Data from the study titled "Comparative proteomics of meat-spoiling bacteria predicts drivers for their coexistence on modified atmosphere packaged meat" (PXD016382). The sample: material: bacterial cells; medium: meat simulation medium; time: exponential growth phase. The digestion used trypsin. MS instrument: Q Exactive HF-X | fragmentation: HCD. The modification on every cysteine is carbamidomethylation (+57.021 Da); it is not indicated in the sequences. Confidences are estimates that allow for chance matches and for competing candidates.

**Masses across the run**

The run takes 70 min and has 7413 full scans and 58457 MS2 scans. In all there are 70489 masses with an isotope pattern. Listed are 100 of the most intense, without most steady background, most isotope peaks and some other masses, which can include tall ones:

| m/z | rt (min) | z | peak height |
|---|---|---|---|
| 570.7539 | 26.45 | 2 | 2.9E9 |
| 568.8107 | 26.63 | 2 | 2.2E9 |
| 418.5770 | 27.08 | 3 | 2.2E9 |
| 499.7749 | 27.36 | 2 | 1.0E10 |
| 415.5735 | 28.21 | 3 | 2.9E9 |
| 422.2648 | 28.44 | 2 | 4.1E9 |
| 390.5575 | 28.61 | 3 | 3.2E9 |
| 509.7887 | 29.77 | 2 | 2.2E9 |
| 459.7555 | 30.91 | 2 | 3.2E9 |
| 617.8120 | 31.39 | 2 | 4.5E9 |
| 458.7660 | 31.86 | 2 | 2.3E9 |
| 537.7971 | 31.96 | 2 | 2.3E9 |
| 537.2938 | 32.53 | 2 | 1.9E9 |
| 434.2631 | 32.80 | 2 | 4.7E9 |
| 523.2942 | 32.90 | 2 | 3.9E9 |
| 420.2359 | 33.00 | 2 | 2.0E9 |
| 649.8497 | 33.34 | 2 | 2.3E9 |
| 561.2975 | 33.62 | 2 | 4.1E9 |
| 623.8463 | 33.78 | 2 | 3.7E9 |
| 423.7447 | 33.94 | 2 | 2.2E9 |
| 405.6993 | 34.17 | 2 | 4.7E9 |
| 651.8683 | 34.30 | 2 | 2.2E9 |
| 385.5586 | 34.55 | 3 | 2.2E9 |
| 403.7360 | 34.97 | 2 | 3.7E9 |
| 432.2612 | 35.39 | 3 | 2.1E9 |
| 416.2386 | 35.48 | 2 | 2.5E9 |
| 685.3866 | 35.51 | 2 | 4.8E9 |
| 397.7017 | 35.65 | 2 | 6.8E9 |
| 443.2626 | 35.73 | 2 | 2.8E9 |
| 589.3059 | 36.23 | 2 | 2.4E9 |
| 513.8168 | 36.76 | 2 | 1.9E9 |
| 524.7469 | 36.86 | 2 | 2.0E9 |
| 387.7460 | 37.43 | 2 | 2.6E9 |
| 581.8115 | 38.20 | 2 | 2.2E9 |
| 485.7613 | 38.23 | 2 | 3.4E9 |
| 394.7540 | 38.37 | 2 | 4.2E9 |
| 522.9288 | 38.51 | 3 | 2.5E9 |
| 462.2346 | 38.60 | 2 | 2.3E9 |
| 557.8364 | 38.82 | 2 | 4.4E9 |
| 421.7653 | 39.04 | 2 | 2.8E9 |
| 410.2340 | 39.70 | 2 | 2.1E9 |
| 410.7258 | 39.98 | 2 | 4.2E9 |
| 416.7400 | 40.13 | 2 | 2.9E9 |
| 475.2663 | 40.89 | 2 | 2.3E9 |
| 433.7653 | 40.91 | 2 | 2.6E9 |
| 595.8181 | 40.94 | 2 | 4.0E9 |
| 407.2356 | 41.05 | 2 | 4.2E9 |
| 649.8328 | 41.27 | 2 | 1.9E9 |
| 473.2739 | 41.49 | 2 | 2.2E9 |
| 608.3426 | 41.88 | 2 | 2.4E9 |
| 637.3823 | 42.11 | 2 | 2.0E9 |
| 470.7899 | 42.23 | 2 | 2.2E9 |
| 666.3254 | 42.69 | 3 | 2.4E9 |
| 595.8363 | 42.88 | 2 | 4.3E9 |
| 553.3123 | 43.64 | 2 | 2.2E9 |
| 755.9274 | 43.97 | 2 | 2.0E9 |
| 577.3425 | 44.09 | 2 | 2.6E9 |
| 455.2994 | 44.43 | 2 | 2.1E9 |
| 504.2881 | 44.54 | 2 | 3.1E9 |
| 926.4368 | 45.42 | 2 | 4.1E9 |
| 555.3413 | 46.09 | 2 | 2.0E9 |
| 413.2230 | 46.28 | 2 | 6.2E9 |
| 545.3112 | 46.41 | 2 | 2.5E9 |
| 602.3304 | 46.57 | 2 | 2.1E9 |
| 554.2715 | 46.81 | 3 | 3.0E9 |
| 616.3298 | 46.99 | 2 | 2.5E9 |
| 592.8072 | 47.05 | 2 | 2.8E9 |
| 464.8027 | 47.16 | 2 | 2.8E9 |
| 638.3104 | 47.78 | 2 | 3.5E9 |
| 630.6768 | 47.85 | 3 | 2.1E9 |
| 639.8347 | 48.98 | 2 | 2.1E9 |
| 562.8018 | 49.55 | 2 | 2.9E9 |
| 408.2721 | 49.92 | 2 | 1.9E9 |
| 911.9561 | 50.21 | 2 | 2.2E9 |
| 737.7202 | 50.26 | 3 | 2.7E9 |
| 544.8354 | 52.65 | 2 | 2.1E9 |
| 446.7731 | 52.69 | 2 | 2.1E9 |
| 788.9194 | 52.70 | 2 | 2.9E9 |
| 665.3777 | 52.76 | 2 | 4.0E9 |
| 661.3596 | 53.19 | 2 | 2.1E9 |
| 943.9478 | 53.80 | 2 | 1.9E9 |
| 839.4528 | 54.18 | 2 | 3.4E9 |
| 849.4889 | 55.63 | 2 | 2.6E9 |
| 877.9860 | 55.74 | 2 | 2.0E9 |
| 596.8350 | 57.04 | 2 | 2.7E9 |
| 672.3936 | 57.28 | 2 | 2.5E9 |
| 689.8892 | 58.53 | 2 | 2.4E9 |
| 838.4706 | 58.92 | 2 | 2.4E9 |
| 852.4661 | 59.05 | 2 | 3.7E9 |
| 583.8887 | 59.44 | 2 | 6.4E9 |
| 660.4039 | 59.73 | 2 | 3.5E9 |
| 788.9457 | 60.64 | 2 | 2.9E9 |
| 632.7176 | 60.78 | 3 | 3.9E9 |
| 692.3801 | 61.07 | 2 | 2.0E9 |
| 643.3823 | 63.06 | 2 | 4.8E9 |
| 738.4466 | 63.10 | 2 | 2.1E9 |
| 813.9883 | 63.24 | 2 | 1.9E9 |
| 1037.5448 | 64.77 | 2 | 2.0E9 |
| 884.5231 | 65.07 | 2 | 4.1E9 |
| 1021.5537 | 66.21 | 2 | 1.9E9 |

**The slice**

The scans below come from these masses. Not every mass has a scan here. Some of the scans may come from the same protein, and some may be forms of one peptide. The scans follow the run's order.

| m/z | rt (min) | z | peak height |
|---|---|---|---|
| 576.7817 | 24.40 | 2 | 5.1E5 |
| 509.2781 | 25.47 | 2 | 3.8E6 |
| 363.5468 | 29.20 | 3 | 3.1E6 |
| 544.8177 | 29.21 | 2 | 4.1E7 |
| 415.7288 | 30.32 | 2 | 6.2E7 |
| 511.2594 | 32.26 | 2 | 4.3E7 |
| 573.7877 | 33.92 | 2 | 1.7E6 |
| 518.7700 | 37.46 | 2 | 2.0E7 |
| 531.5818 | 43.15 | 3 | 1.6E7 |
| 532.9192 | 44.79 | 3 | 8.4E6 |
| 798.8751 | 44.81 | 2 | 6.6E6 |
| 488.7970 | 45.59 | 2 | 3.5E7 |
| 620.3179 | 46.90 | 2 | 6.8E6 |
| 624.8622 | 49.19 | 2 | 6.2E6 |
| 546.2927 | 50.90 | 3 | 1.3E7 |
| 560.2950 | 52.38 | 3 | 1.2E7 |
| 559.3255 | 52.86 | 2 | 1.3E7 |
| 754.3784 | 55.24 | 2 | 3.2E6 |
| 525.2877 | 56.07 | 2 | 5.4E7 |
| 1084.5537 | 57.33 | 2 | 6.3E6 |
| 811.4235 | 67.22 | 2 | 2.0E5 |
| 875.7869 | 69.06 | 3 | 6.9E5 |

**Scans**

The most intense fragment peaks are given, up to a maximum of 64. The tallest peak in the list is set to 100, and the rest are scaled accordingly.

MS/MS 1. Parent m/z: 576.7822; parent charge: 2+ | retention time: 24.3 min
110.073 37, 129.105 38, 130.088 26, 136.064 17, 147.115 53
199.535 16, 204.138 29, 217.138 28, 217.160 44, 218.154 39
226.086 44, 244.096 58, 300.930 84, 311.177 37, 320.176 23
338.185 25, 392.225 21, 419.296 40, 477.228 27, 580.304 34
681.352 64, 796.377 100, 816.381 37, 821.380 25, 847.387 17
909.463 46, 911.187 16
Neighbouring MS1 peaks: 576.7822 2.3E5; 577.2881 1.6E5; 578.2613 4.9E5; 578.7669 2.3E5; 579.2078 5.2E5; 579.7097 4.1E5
Assignment: ENIDTSTSTGK
Confidence: 0.98
Protein: Putative DNA-invertase (Site specific recombinase) from prophage, Pin (BTBSAS_120039, A0A1D2KRC7)
Ions assigned: 129.11 [y1-18]; 130.09 [y1-17]; 147.12 [y1]; 204.14 [y2]; 226.09 [b2-18]; 244.10 [b2]; 392.23 [y4]; 580.30 [y6]; 681.35 [y7]; 796.38 [y8]; 909.46 [y9]

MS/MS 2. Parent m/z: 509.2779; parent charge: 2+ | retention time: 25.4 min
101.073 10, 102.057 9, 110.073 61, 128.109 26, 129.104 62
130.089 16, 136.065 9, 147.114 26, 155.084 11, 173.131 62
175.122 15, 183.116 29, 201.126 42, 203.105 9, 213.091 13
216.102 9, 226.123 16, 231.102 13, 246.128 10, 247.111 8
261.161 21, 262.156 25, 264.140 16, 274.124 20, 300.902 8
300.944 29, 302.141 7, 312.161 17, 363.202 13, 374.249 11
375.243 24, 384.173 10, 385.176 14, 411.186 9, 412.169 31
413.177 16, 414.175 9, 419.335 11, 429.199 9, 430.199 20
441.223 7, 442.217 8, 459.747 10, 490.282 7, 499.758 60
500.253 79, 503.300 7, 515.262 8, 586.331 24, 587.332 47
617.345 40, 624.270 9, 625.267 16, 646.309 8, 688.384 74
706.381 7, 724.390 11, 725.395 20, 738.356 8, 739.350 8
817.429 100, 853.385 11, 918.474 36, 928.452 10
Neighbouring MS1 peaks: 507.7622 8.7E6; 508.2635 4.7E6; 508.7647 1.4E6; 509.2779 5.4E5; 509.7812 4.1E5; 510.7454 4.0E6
Assignment: VTEANQISR
Confidence: 0.99
Protein: Threonine/serine exporter-like N-terminal domain-containing protein (BTBSAS_10229, A0A2X0PWQ6)
Ions assigned: 101.07 [immonium Q]; 102.06 [immonium E]; 173.13 [a2]; 175.12 [y1]; 183.12 [b2-18]; 201.13 [b2]; 262.16 [y2]; 302.14 [int TEA]; 312.16 [b3-18]; 375.24 [y3]; 459.75 [y8^2]; 503.30 [y4]; 617.35 [y5]; 688.38 [y6]; 817.43 [y7]; 918.47 [y8]

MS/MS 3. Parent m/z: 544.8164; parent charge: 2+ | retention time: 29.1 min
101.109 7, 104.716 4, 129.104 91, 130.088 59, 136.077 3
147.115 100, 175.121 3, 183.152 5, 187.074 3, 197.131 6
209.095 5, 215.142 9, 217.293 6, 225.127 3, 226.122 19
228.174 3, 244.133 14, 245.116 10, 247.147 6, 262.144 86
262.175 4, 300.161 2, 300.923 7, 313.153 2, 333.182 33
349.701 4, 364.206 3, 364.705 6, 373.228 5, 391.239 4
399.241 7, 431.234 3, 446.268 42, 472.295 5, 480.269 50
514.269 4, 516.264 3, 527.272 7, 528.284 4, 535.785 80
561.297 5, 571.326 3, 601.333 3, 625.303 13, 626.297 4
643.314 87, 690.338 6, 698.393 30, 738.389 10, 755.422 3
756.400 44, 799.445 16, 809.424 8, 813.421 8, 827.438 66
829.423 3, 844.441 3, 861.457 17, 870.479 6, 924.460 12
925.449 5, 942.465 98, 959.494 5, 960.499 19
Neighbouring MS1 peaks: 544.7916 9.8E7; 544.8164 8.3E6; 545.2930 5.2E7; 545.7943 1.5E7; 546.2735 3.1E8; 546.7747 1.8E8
Assignment: unknown

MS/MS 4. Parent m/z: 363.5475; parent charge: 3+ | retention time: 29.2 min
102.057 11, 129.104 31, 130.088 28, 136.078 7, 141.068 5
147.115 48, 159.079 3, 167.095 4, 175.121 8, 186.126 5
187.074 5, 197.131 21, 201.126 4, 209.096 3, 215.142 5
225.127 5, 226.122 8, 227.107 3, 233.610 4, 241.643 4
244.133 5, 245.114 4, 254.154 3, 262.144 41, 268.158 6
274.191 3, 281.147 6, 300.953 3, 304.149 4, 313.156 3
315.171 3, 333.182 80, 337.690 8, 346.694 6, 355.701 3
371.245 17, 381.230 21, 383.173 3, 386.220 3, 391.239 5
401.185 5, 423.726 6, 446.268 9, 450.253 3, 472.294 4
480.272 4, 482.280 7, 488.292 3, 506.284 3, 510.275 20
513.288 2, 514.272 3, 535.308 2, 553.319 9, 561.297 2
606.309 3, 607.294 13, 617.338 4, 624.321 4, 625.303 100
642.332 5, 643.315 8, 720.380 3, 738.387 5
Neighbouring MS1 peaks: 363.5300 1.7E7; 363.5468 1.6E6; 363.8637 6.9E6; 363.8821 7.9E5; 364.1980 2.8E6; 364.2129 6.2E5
Assignment: KVYPETPVR
Confidence: 0.90
Protein: Transcriptional regulator (arxR, A0A1D2LTY7)
Ions assigned: 102.06 [immonium E]; 136.08 [immonium Y]; 175.12 [y1]; 186.13 [y3^2]; 274.19 [y2]; 371.25 [y3]; 391.24 [b3]; 472.29 [y4]; 488.29 [b4]; 617.34 [b5]

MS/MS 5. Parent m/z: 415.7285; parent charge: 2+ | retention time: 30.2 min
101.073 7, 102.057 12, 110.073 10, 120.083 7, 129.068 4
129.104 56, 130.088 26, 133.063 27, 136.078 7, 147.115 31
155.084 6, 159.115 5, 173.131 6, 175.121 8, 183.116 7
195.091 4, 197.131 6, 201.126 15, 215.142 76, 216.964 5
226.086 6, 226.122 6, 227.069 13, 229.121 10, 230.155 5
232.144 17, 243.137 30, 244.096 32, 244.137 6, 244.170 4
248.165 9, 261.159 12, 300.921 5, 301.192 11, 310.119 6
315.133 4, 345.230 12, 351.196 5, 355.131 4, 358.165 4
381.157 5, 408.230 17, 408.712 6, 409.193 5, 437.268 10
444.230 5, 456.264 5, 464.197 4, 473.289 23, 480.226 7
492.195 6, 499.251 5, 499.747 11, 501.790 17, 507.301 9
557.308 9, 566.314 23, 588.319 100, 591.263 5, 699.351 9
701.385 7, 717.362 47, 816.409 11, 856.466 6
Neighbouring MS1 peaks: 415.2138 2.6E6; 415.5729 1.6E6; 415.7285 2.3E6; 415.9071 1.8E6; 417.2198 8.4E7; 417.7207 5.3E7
Assignment: LEDQLGR
Confidence: 0.99
Protein: Aldose 1-epimerase family protein (CNY62_12145, A0A291KIQ8)
Ions assigned: 101.07 [immonium Q]; 102.06 [immonium E]; 175.12 [y1]; 215.14 [a2]; 232.14 [y2]; 243.14 [b2]; 345.23 [y3]; 358.17 [b3]; 456.26 [y4-17]; 473.29 [y4]; 588.32 [y5]; 699.35 [y6-18]; 717.36 [y6]
Probably mixed in: IDQADGHVFNK [z=3] - 147.12 [y1]; 229.12 [b2]; 261.16 [y2]; 408.23 [y3]; 507.30 [y4]; 701.39 [y6]; 816.41 [y7]

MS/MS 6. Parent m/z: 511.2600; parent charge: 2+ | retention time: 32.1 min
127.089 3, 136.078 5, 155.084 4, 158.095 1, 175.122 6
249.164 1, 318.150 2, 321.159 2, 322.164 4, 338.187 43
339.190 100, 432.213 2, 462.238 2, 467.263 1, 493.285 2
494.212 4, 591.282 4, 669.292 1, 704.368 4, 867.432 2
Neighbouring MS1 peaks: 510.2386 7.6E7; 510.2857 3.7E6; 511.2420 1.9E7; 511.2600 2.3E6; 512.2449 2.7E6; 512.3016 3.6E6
Assignment: GPYLEASER
Confidence: 0.99
Protein: Aldose 1-epimerase family protein (CNY62_12145, A0A291KIQ8)
Ions assigned: 127.09 [a2]; 136.08 [immonium Y]; 155.08 [b2]; 158.10 [y1-17]; 175.12 [y1]; 318.15 [b3]; 462.24 [y4]; 591.28 [y5]; 704.37 [y6]; 867.43 [y7]

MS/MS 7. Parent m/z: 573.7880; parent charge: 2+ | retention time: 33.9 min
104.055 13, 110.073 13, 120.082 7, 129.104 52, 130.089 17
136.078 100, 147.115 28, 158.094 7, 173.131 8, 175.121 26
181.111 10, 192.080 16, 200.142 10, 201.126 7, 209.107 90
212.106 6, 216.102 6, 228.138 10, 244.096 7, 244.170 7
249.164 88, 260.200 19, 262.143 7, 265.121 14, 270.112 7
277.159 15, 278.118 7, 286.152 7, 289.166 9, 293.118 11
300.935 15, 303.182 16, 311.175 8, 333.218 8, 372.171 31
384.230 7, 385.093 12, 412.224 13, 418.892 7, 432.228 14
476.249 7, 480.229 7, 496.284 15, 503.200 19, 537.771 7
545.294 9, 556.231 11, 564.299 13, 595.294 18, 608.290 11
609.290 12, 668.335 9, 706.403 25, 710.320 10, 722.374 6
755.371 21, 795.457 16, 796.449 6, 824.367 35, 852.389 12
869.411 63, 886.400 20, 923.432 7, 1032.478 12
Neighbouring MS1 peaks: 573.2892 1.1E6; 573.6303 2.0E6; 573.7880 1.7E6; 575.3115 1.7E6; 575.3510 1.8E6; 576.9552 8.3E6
Assignment: LYNSGDYSVK with an M+1 precursor
Confidence: 0.99
Protein: Putative DNA-invertase (Site specific recombinase) from prophage, Pin (BTBSAS_120039, A0A1D2KRC7)
Ions assigned: 129.10 [y1-18]; 130.09 [y1-17]; 136.08 [immonium Y]; 147.12 [y1]; 249.16 [a2]; 277.16 [b2]; 333.22 [y3]; 496.28 [y4]; 668.34 [y6]; 755.37 [y7]; 852.39 [y8-17]; 869.41 [y8]; 1032.48 [y9]

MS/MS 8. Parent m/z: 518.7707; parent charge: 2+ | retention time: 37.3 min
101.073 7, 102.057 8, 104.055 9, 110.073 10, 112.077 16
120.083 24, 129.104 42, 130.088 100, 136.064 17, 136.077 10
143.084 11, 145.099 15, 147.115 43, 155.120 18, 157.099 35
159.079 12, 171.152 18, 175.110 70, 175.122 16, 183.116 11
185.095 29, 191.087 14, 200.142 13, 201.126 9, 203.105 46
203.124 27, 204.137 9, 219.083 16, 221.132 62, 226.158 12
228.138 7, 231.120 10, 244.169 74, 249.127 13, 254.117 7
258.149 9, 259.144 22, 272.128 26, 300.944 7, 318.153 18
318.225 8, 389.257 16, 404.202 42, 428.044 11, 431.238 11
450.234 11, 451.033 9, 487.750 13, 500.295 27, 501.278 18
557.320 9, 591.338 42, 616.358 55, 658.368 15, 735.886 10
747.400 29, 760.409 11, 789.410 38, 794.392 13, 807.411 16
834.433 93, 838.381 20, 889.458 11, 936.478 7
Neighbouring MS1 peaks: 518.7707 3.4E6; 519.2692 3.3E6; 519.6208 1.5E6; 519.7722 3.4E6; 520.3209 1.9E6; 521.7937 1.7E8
Assignment: TTSMVLCPK
Confidence: 0.99
Protein: Transcriptional regulator (arxR, A0A1D2LTY7)
Ions assigned: 104.06 [immonium M]; 129.10 [y1-18]; 130.09 [y1-17]; 147.12 [y1]; 175.11 [a2]; 185.10 [b2-18]; 191.09 [int SM-28]; 203.11 [b2]; 203.12 [int MV-28]; 219.08 [int SM]; 226.16 [y2-18]; 231.12 [int MV]; 244.17 [y2]; 259.14 [y4^2]; 272.13 [b3-18]; 318.15 [int SMV]; 404.20 [y3]; 431.24 [int SMVL]; 616.36 [y5]; 747.40 [y6]; 834.43 [y7]

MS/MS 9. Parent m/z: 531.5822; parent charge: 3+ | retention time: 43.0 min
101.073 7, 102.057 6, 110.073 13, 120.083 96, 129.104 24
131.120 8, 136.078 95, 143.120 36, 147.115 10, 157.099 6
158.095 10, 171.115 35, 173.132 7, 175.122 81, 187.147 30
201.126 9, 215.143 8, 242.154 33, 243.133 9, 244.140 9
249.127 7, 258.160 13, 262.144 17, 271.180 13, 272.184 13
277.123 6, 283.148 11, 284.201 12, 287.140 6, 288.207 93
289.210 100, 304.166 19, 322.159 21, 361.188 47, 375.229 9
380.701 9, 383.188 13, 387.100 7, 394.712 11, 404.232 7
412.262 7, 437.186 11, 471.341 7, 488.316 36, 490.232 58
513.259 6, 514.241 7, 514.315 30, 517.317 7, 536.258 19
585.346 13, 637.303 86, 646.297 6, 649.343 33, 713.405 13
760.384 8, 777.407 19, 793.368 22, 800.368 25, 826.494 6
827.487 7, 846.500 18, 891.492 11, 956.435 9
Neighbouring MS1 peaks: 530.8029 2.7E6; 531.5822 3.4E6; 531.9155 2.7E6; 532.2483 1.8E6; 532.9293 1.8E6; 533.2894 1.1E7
Assignment: LKEDCFYFEGER
Confidence: 0.99
Protein: Aldose 1-epimerase family protein (CNY62_12145, A0A291KIQ8)
Ions assigned: 102.06 [immonium E]; 120.08 [immonium F]; 136.08 [immonium Y]; 158.10 [y1-17]; 175.12 [y1]; 287.14 [y2-17]; 304.17 [y2]; 361.19 [y3]; 490.23 [y4]; 637.30 [y5]; 646.30 [b5]; 793.37 [b6]; 800.37 [y6]; 956.44 [b7]
Probably mixed in: AVIQIVDM(ox)R [z=2] - 171.12 [b2]; 284.20 [b3]; 322.16 [y2]; 412.26 [b4]; 437.19 [y3]; 536.26 [y4]; 649.34 [y5]; 777.41 [y6]

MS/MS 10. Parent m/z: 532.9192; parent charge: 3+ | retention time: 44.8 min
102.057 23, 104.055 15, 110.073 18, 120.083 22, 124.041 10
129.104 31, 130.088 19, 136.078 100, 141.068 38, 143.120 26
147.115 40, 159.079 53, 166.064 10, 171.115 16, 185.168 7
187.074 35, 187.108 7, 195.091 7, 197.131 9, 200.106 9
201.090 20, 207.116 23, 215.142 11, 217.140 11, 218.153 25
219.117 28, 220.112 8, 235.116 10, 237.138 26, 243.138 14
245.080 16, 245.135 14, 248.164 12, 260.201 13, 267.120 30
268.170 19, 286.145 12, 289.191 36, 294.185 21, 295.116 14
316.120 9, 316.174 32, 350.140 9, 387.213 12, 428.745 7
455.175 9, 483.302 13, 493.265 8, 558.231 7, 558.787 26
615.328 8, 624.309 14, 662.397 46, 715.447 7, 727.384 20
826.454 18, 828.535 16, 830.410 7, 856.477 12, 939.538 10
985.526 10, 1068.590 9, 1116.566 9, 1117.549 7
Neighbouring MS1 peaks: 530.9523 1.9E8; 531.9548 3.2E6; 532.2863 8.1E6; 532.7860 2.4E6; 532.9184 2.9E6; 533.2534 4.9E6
Assignment: GEYMMEGHPSAIFK
Confidence: 0.99
Protein: Energizing coupling factor of ABC influx transporter (ATP-binding protein) (ecfA, A0A1D2KUQ9)
Ions assigned: 102.06 [immonium E]; 104.06 [immonium M]; 110.07 [immonium H]; 120.08 [immonium F]; 129.10 [y1-18]; 130.09 [y1-17]; 136.08 [immonium Y]; 147.12 [y1]; 159.08 [a2]; 187.07 [b2]; 294.19 [y2]; 350.14 [b3]; 428.75 [y8^2]; 455.18 [int MEGH]; 493.27 [y9^2]; 558.79 [y10^2]; 624.31 [y11^2]; 662.40 [y6]; 856.48 [y8]; 985.53 [y9]; 1116.57 [y10]

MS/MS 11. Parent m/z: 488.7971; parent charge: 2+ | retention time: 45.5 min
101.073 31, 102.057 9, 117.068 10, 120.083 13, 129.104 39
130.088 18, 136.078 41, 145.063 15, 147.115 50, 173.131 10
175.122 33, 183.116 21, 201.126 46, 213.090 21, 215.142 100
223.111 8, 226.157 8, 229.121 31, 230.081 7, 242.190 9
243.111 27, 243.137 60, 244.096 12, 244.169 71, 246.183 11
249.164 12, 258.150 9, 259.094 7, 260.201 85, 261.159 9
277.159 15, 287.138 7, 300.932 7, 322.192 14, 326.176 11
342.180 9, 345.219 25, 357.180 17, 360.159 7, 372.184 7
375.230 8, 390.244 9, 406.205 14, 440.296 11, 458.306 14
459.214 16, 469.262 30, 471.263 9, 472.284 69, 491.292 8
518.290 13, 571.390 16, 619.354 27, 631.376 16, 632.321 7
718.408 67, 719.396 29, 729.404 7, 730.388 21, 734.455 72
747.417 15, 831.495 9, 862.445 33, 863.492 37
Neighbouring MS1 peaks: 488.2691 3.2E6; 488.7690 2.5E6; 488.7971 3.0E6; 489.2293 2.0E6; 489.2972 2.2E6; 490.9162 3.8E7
Assignment: IEYILTPK
Confidence: 0.99
Protein: Transcriptional regulator (arxR, A0A1D2LTY7)
Ions assigned: 102.06 [immonium E]; 129.10 [y1-18]; 130.09 [y1-17]; 136.08 [immonium Y]; 147.12 [y1]; 215.14 [a2]; 226.16 [y2-18]; 243.14 [b2]; 244.17 [y2]; 345.22 [y3]; 390.24 [int YIL]; 406.21 [b3]; 440.30 [y4-18]; 458.31 [y4]; 491.29 [int YILT]; 571.39 [y5]; 734.46 [y6]; 863.49 [y7]
Probably mixed in: LDQFPDLK [z=2] - 229.12 [b2]; 260.20 [y2]; 357.18 [b3]; 375.23 [y3]; 472.28 [y4]; 619.35 [y5]; 747.42 [y6]; 862.45 [y7]

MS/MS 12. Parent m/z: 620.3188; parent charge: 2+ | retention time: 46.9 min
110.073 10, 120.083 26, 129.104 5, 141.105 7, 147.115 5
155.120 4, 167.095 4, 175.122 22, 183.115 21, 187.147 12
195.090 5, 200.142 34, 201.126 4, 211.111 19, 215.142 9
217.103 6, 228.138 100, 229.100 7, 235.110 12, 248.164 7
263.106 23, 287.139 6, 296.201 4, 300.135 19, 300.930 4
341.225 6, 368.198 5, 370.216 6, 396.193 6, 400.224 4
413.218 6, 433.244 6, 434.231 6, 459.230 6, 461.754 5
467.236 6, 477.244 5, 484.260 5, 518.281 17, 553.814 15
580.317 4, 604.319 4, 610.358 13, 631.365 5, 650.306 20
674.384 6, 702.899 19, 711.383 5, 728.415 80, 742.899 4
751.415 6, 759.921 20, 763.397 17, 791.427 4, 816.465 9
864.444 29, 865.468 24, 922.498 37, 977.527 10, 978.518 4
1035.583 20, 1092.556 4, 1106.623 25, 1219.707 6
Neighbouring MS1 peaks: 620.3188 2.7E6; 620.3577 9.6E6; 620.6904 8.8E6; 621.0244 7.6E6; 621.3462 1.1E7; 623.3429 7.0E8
Assignment: FDITLSEGETK
Confidence: 0.99
Protein: Aldose 1-epimerase family protein (CNY62_12145, A0A291KIQ8)
Ions assigned: 120.08 [immonium F]; 129.10 [y1-18]; 147.12 [y1]; 235.11 [a2]; 248.16 [y2]; 263.11 [b2]; 434.23 [y4]; 459.23 [b4-18]; 477.24 [b4]; 650.31 [y6]; 763.40 [y7]; 864.44 [y8]; 977.53 [y9]; 1092.56 [y10]

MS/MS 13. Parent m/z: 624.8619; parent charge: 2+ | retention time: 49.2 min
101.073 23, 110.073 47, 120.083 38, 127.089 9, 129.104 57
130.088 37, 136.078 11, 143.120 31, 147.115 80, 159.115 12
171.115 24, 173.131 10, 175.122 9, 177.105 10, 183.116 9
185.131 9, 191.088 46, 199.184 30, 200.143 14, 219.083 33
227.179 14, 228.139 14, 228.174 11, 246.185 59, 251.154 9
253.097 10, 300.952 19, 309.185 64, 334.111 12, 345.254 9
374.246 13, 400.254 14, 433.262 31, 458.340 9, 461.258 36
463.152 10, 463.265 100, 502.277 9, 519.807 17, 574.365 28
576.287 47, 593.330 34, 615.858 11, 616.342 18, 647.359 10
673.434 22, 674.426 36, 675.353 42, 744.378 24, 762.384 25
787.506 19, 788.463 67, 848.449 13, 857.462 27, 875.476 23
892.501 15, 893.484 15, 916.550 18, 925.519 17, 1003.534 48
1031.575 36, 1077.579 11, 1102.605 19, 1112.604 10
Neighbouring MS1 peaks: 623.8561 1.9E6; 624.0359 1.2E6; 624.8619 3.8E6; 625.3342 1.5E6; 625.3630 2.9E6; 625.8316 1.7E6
Assignment: (pyro)-QVLHDVSLQVK
Confidence: 0.99
Protein: Energizing coupling factor of ABC influx transporter (ATP-binding protein) (ecfA, A0A1D2KUQ9)
Ions assigned: 101.07 [immonium Q]; 110.07 [immonium H]; 129.10 [y1-18]; 130.09 [y1-17]; 147.12 [y1]; 183.12 [a2]; 200.14 [int QV-28]; 228.14 [int QV]; 228.17 [y2-18]; 246.19 [y2]; 251.15 [int LH]; 253.10 [int HD]; 374.25 [y3]; 433.26 [a4]; 461.26 [b4]; 463.27 [y8^2]; 519.81 [y9^2]; 574.37 [y5]; 576.29 [b5]; 615.86 [prec-18^2]; 616.34 [prec-17^2]; 647.36 [a6]; 673.43 [y6]; 675.35 [b6]; 744.38 [b7-18]; 762.38 [b7]; 788.46 [y7]; 857.46 [b8-18]; 875.48 [b8]; 925.52 [y8]; 1003.53 [b9]; 1102.61 [b10]
Probably mixed in: M(ox)ADELSELVVK [z=2] - 219.08 [b2]; 334.11 [b3]; 345.25 [y3]; 458.34 [y4]; 787.51 [y7]; 916.55 [y8]; 1031.58 [y9]

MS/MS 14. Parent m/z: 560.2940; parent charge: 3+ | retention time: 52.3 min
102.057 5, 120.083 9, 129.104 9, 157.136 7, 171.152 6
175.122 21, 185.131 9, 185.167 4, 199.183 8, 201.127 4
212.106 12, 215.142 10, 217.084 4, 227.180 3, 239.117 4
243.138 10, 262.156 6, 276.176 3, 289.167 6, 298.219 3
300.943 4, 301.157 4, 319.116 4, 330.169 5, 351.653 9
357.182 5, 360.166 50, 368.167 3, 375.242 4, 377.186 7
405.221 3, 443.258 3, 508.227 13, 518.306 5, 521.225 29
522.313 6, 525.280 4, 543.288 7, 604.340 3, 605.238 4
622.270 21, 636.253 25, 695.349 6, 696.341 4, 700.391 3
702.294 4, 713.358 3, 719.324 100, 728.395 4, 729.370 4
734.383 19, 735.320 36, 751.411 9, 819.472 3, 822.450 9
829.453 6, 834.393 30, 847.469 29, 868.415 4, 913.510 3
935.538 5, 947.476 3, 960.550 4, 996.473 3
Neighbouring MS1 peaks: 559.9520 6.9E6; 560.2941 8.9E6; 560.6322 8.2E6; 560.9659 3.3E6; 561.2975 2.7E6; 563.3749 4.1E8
Assignment: FKEISELIPNMSDR
Confidence: 0.99
Protein: Transcriptional regulator (arxR, A0A1D2LTY7)
Ions assigned: 102.06 [immonium E]; 120.08 [immonium F]; 175.12 [y1]; 199.18 [int LI-28]; 201.13 [int IS]; 212.11 [int PN]; 215.14 [int EI-28]; 217.08 [int SE]; 227.18 [int LI]; 243.14 [int EI]; 276.18 [b2]; 330.17 [int EIS]; 351.65 [y6-17^2]; 360.17 [y6^2]; 377.19 [y3]; 405.22 [b3]; 443.26 [int ISEL]; 508.23 [y4]; 518.31 [b4]; 605.24 [y5-17]; 622.27 [y5]; 702.29 [y6-17]; 719.32 [y6]; 734.38 [b6]; 819.47 [a7]; 829.45 [b7-18]; 847.47 [b7]; 960.55 [b8]

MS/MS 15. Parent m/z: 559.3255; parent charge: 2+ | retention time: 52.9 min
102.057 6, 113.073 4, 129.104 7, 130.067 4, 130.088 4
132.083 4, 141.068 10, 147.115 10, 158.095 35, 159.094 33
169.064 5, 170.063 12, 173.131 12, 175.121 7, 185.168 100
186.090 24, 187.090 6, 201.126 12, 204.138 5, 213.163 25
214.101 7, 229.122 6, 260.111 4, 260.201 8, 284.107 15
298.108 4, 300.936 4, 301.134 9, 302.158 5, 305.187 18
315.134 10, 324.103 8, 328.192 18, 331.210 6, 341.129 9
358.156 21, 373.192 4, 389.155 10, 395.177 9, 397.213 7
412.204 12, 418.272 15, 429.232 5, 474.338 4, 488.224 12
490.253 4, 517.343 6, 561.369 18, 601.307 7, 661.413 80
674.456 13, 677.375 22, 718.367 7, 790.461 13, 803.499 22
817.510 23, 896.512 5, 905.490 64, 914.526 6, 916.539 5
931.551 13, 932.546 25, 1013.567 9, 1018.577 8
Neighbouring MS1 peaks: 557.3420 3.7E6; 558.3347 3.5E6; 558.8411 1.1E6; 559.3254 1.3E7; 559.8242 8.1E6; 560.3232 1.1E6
Assignment: VIDICVLTGK
Confidence: 0.99
Protein: Threonine/serine exporter-like N-terminal domain-containing protein (BTBSAS_10229, A0A2X0PWQ6)
Ions assigned: 129.10 [y1-18]; 130.09 [y1-17]; 147.12 [y1]; 185.17 [a2]; 204.14 [y2]; 213.16 [b2]; 305.19 [y3]; 328.19 [b3]; 389.16 [int DIC]; 418.27 [y4]; 488.22 [int DICV]; 517.34 [y5]; 601.31 [b5]; 677.38 [y6]; 790.46 [y7]; 896.51 [b8-18]; 905.49 [y8]; 1018.58 [y9]
Probably mixed in: WNGVPIYIR [z=2] - 175.12 [y1]; 301.13 [b2]; 358.16 [b3]; 661.41 [y5]; 817.51 [y7]; 931.55 [y8]

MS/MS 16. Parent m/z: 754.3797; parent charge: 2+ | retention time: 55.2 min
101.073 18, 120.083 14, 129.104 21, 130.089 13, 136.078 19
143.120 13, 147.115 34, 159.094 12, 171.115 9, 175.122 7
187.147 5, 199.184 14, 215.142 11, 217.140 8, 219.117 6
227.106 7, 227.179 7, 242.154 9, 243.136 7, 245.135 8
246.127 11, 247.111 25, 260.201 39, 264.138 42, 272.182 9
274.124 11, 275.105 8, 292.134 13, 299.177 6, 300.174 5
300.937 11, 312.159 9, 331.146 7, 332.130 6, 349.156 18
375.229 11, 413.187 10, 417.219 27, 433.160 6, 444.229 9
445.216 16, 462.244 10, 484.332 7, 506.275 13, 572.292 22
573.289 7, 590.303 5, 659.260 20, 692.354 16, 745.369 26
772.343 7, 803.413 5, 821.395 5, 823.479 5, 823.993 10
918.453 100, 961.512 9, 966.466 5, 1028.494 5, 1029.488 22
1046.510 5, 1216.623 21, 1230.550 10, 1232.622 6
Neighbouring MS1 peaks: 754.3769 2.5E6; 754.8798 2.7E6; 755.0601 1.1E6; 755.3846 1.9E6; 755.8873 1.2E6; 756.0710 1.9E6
Assignment: QYGLQPEWMDLK
Confidence: 0.99
Protein: Aldose 1-epimerase family protein (CNY62_12145, A0A291KIQ8)
Ions assigned: 101.07 [a1]; 129.10 [y1-18]; 130.09 [y1-17]; 136.08 [immonium Y]; 143.12 [int GL-28]; 147.12 [y1]; 159.09 [immonium W]; 171.12 [int GL]; 227.11 [int PE]; 242.15 [int LQ]; 260.20 [y2]; 264.14 [a2]; 274.12 [b2-18]; 275.11 [b2-17]; 292.13 [b2]; 299.18 [int GLQ]; 331.15 [b3-18]; 332.13 [b3-17]; 349.16 [b3]; 375.23 [y3]; 413.19 [int PEW]; 433.16 [int WMD]; 444.23 [b4-18]; 445.22 [b4-17]; 462.24 [b4]; 506.28 [y4]; 572.29 [b5-18]; 590.30 [b5]; 659.26 [int PEWMD]; 692.35 [y5]; 745.37 [prec-18^2]; 772.34 [int PEWMDL]; 821.40 [y6]; 918.45 [y7]; 1028.49 [y8-18]; 1029.49 [y8-17]; 1046.51 [y8]; 1216.62 [y10]; 1230.55 [b10-18]

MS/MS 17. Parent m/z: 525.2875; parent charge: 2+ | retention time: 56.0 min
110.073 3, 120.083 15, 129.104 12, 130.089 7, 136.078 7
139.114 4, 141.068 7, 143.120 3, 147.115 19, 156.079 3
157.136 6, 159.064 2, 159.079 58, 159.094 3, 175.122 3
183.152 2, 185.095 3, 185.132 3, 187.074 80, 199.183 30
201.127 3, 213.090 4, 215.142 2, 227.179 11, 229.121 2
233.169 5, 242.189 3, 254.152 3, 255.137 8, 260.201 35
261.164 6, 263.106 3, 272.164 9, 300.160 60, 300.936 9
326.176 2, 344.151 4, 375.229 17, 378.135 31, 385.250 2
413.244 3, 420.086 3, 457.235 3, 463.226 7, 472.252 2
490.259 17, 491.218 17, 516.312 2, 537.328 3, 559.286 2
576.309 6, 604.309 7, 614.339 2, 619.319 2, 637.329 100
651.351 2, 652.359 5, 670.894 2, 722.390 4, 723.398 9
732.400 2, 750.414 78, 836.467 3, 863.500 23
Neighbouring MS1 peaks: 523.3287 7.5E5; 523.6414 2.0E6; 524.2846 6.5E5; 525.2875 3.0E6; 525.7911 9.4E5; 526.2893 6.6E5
Assignment: DALIFDDLK
Confidence: 0.99
Protein: Aldose 1-epimerase family protein (CNY62_12145, A0A291KIQ8)
Ions assigned: 120.08 [immonium F]; 129.10 [y1-18]; 130.09 [y1-17]; 147.12 [y1]; 157.14 [int AL-28]; 159.08 [a2]; 185.13 [int AL]; 187.07 [b2]; 199.18 [int LI-28]; 201.13 [int DL-28]; 227.18 [int LI]; 229.12 [int DL]; 233.17 [int IF-28]; 242.19 [y2-18]; 260.20 [y2]; 261.16 [int IF]; 263.11 [int FD]; 272.16 [a3]; 300.16 [b3]; 344.15 [int DDL]; 375.23 [y3]; 378.14 [int FDD]; 385.25 [a4]; 413.24 [b4]; 472.25 [y4-18]; 490.26 [y4]; 491.22 [int IFDD]; 619.32 [y5-18]; 637.33 [y5]; 732.40 [y6-18]; 750.41 [y6]; 863.50 [y7]

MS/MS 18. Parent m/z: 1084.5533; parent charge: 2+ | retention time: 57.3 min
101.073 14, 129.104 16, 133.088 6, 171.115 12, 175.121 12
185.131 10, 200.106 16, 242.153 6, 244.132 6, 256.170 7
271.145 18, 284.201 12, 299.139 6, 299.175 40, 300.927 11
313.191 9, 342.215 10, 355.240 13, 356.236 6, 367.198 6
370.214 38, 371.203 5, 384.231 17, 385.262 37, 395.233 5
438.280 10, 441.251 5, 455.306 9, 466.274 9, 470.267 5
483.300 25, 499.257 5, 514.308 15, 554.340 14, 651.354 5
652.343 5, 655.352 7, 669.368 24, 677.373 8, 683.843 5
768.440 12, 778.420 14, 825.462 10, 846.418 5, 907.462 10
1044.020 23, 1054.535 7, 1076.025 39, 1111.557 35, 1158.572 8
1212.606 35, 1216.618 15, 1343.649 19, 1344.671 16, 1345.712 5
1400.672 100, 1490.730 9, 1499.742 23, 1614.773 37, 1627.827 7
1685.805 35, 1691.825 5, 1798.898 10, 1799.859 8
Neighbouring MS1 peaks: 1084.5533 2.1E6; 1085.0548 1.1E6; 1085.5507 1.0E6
Assignment: VAQALADVGMTGFETYEPIR
Confidence: 0.99
Protein: Energizing coupling factor of ABC influx transporter (ATP-binding protein) (ecfA, A0A1D2KUQ9)
Ions assigned: 101.07 [immonium Q]; 171.12 [b2]; 175.12 [y1]; 185.13 [int AL]; 200.11 [int AQ]; 256.17 [int ALA]; 271.15 [int AQA]; 299.18 [b3]; 313.19 [int QAL]; 370.21 [b4]; 384.23 [int AQAL]; 385.26 [y3]; 455.31 [a5]; 466.27 [b5-17]; 483.30 [b5]; 514.31 [y4]; 554.34 [b6]; 651.35 [b7-18]; 652.34 [b7-17]; 669.37 [b7]; 677.37 [y5]; 768.44 [b8]; 778.42 [y6]; 825.46 [b9]; 907.46 [y7]; 1054.54 [y8]; 1111.56 [y9]; 1212.61 [y10]; 1343.65 [y11]; 1400.67 [y12]; 1499.74 [y13]; 1614.77 [y14]; 1685.81 [y15]; 1798.90 [y16]

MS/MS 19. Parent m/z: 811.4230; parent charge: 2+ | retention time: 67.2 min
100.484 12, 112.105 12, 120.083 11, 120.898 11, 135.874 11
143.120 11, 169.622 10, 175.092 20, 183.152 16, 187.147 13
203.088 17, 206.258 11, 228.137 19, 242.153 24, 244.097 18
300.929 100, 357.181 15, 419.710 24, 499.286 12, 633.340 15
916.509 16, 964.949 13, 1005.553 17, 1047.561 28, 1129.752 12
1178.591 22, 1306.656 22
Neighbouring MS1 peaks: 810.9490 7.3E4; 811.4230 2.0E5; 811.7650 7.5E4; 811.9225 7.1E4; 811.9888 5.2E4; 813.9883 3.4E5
Assignment: AMLQMMSVIAELER
Confidence: 0.90
Protein: Putative DNA-invertase (Site specific recombinase) from prophage, Pin (BTBSAS_120039, A0A1D2KRC7)
Ions assigned: 175.09 [a2]; 203.09 [b2]; 916.51 [y8]; 1047.56 [y9]; 1178.59 [y10]; 1306.66 [y11]

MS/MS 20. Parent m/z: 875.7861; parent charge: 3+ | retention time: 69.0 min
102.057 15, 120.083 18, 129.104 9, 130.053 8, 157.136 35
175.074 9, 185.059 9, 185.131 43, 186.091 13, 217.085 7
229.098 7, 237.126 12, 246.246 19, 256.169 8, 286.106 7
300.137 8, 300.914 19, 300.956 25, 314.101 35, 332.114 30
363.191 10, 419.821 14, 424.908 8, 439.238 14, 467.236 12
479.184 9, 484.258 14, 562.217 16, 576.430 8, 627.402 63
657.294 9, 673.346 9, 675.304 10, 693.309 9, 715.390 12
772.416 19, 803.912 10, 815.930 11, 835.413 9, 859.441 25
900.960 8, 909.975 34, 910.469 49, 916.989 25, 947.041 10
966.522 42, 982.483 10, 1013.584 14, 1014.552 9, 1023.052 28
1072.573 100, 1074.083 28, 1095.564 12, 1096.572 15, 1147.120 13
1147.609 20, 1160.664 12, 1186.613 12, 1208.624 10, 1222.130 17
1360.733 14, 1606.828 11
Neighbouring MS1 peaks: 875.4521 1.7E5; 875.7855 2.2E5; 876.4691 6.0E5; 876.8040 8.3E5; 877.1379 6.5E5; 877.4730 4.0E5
Assignment: DSEFTLLTSSPTHLLFELTESEK with an M+1 precursor
Confidence: 0.99
Protein: Aldose 1-epimerase family protein (CNY62_12145, A0A291KIQ8)
Ions assigned: 102.06 [immonium E]; 120.08 [immonium F]; 129.10 [y1-18]; 175.07 [a2]; 185.06 [b2-18]; 314.10 [b3-18]; 332.11 [b3]; 363.19 [y3]; 479.18 [b4]; 562.22 [b5-18]; 673.35 [y11^2]; 675.30 [b6-18]; 693.31 [b6]; 772.42 [y13^2]; 815.93 [y14^2]; 835.41 [y7]; 859.44 [y15^2]; 900.96 [y16-18^2]; 909.98 [y16^2]; 910.47 [y16^2 13C]; 966.52 [y17^2]; 982.48 [y8]; 1014.55 [y18-17^2]; 1023.05 [y18^2]; 1095.56 [y9]; 1096.57 [y9 13C]; 1147.12 [y20^2]; 1208.62 [y10]

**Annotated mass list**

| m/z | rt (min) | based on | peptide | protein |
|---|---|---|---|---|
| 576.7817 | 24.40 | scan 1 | ENIDTSTSTGK | Putative DNA-invertase (Site specific recombinase) from prophage, Pin (A0A1D2KRC7) |
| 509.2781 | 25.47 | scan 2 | VTEANQISR | Threonine/serine exporter-like N-terminal domain-containing protein (A0A2X0PWQ6) |
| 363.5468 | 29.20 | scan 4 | KVYPETPVR | arxR |
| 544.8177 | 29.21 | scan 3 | unknown | - |
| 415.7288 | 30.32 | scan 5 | LEDQLGR | Aldose 1-epimerase family protein (A0A291KIQ8) |
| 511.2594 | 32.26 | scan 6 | GPYLEASER | Aldose 1-epimerase family protein (A0A291KIQ8) |
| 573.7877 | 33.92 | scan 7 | LYNSGDYSVK with an M+1 precursor | Putative DNA-invertase (Site specific recombinase) from prophage, Pin (A0A1D2KRC7) |
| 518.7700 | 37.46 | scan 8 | TTSMVLCPK | arxR |
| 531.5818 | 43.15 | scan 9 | LKEDCFYFEGER | Aldose 1-epimerase family protein (A0A291KIQ8) |
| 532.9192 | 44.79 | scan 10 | GEYMMEGHPSAIFK | ecfA |
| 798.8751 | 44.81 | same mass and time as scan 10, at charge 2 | GEYMMEGHPSAIFK | ecfA |
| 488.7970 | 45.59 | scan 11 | IEYILTPK | arxR |
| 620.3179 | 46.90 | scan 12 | FDITLSEGETK | Aldose 1-epimerase family protein (A0A291KIQ8) |
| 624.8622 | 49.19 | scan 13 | (pyro)-QVLHDVSLQVK | ecfA |
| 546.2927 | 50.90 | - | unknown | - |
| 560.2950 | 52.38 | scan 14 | FKEISELIPNMSDR | arxR |
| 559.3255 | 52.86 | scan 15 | VIDICVLTGK | Threonine/serine exporter-like N-terminal domain-containing protein (A0A2X0PWQ6) |
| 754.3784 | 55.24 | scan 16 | QYGLQPEWMDLK | Aldose 1-epimerase family protein (A0A291KIQ8) |
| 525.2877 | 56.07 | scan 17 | DALIFDDLK | Aldose 1-epimerase family protein (A0A291KIQ8) |
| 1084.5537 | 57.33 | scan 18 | VAQALADVGMTGFETYEPIR | ecfA |
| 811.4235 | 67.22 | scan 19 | AMLQMMSVIAELER | Putative DNA-invertase (Site specific recombinase) from prophage, Pin (A0A1D2KRC7) |
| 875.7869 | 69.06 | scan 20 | DSEFTLLTSSPTHLLFELTESEK with an M+1 precursor | Aldose 1-epimerase family protein (A0A291KIQ8) |

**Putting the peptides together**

- Scans 1, 7 and 19: 3 peptides of Putative DNA-invertase (Site specific recombinase) from prophage, Pin (BTBSAS_120039, A0A1D2KRC7). These scans cover residues 92-116 and 153-162 of its 197 residues.
- Scans 2 and 15: 2 peptides of Threonine/serine exporter-like N-terminal domain-containing protein (BTBSAS_10229, A0A2X0PWQ6). These scans cover residues 8-17 and 80-88 of its 251 residues.
- Scans 4, 8, 11 and 14: 4 peptides of Transcriptional regulator (arxR, A0A1D2LTY7). These scans cover residues 2-10, 38-51 and 69-85 of its 113 residues.
- Scans 5, 6, 9, 12, 16, 17 and 20: 7 peptides of Aldose 1-epimerase family protein (CNY62_12145, A0A291KIQ8). These scans cover residues 57-68, 98-108, 165-176, 187-209, 285-293, 314-322 and 326-332 of its 399 residues.
- Scans 10, 13 and 18: 3 peptides of Energizing coupling factor of ABC influx transporter (ATP-binding protein) (ecfA, A0A1D2KUQ9). These scans cover residues 23-33, 123-142 and 218-231 of its 281 residues.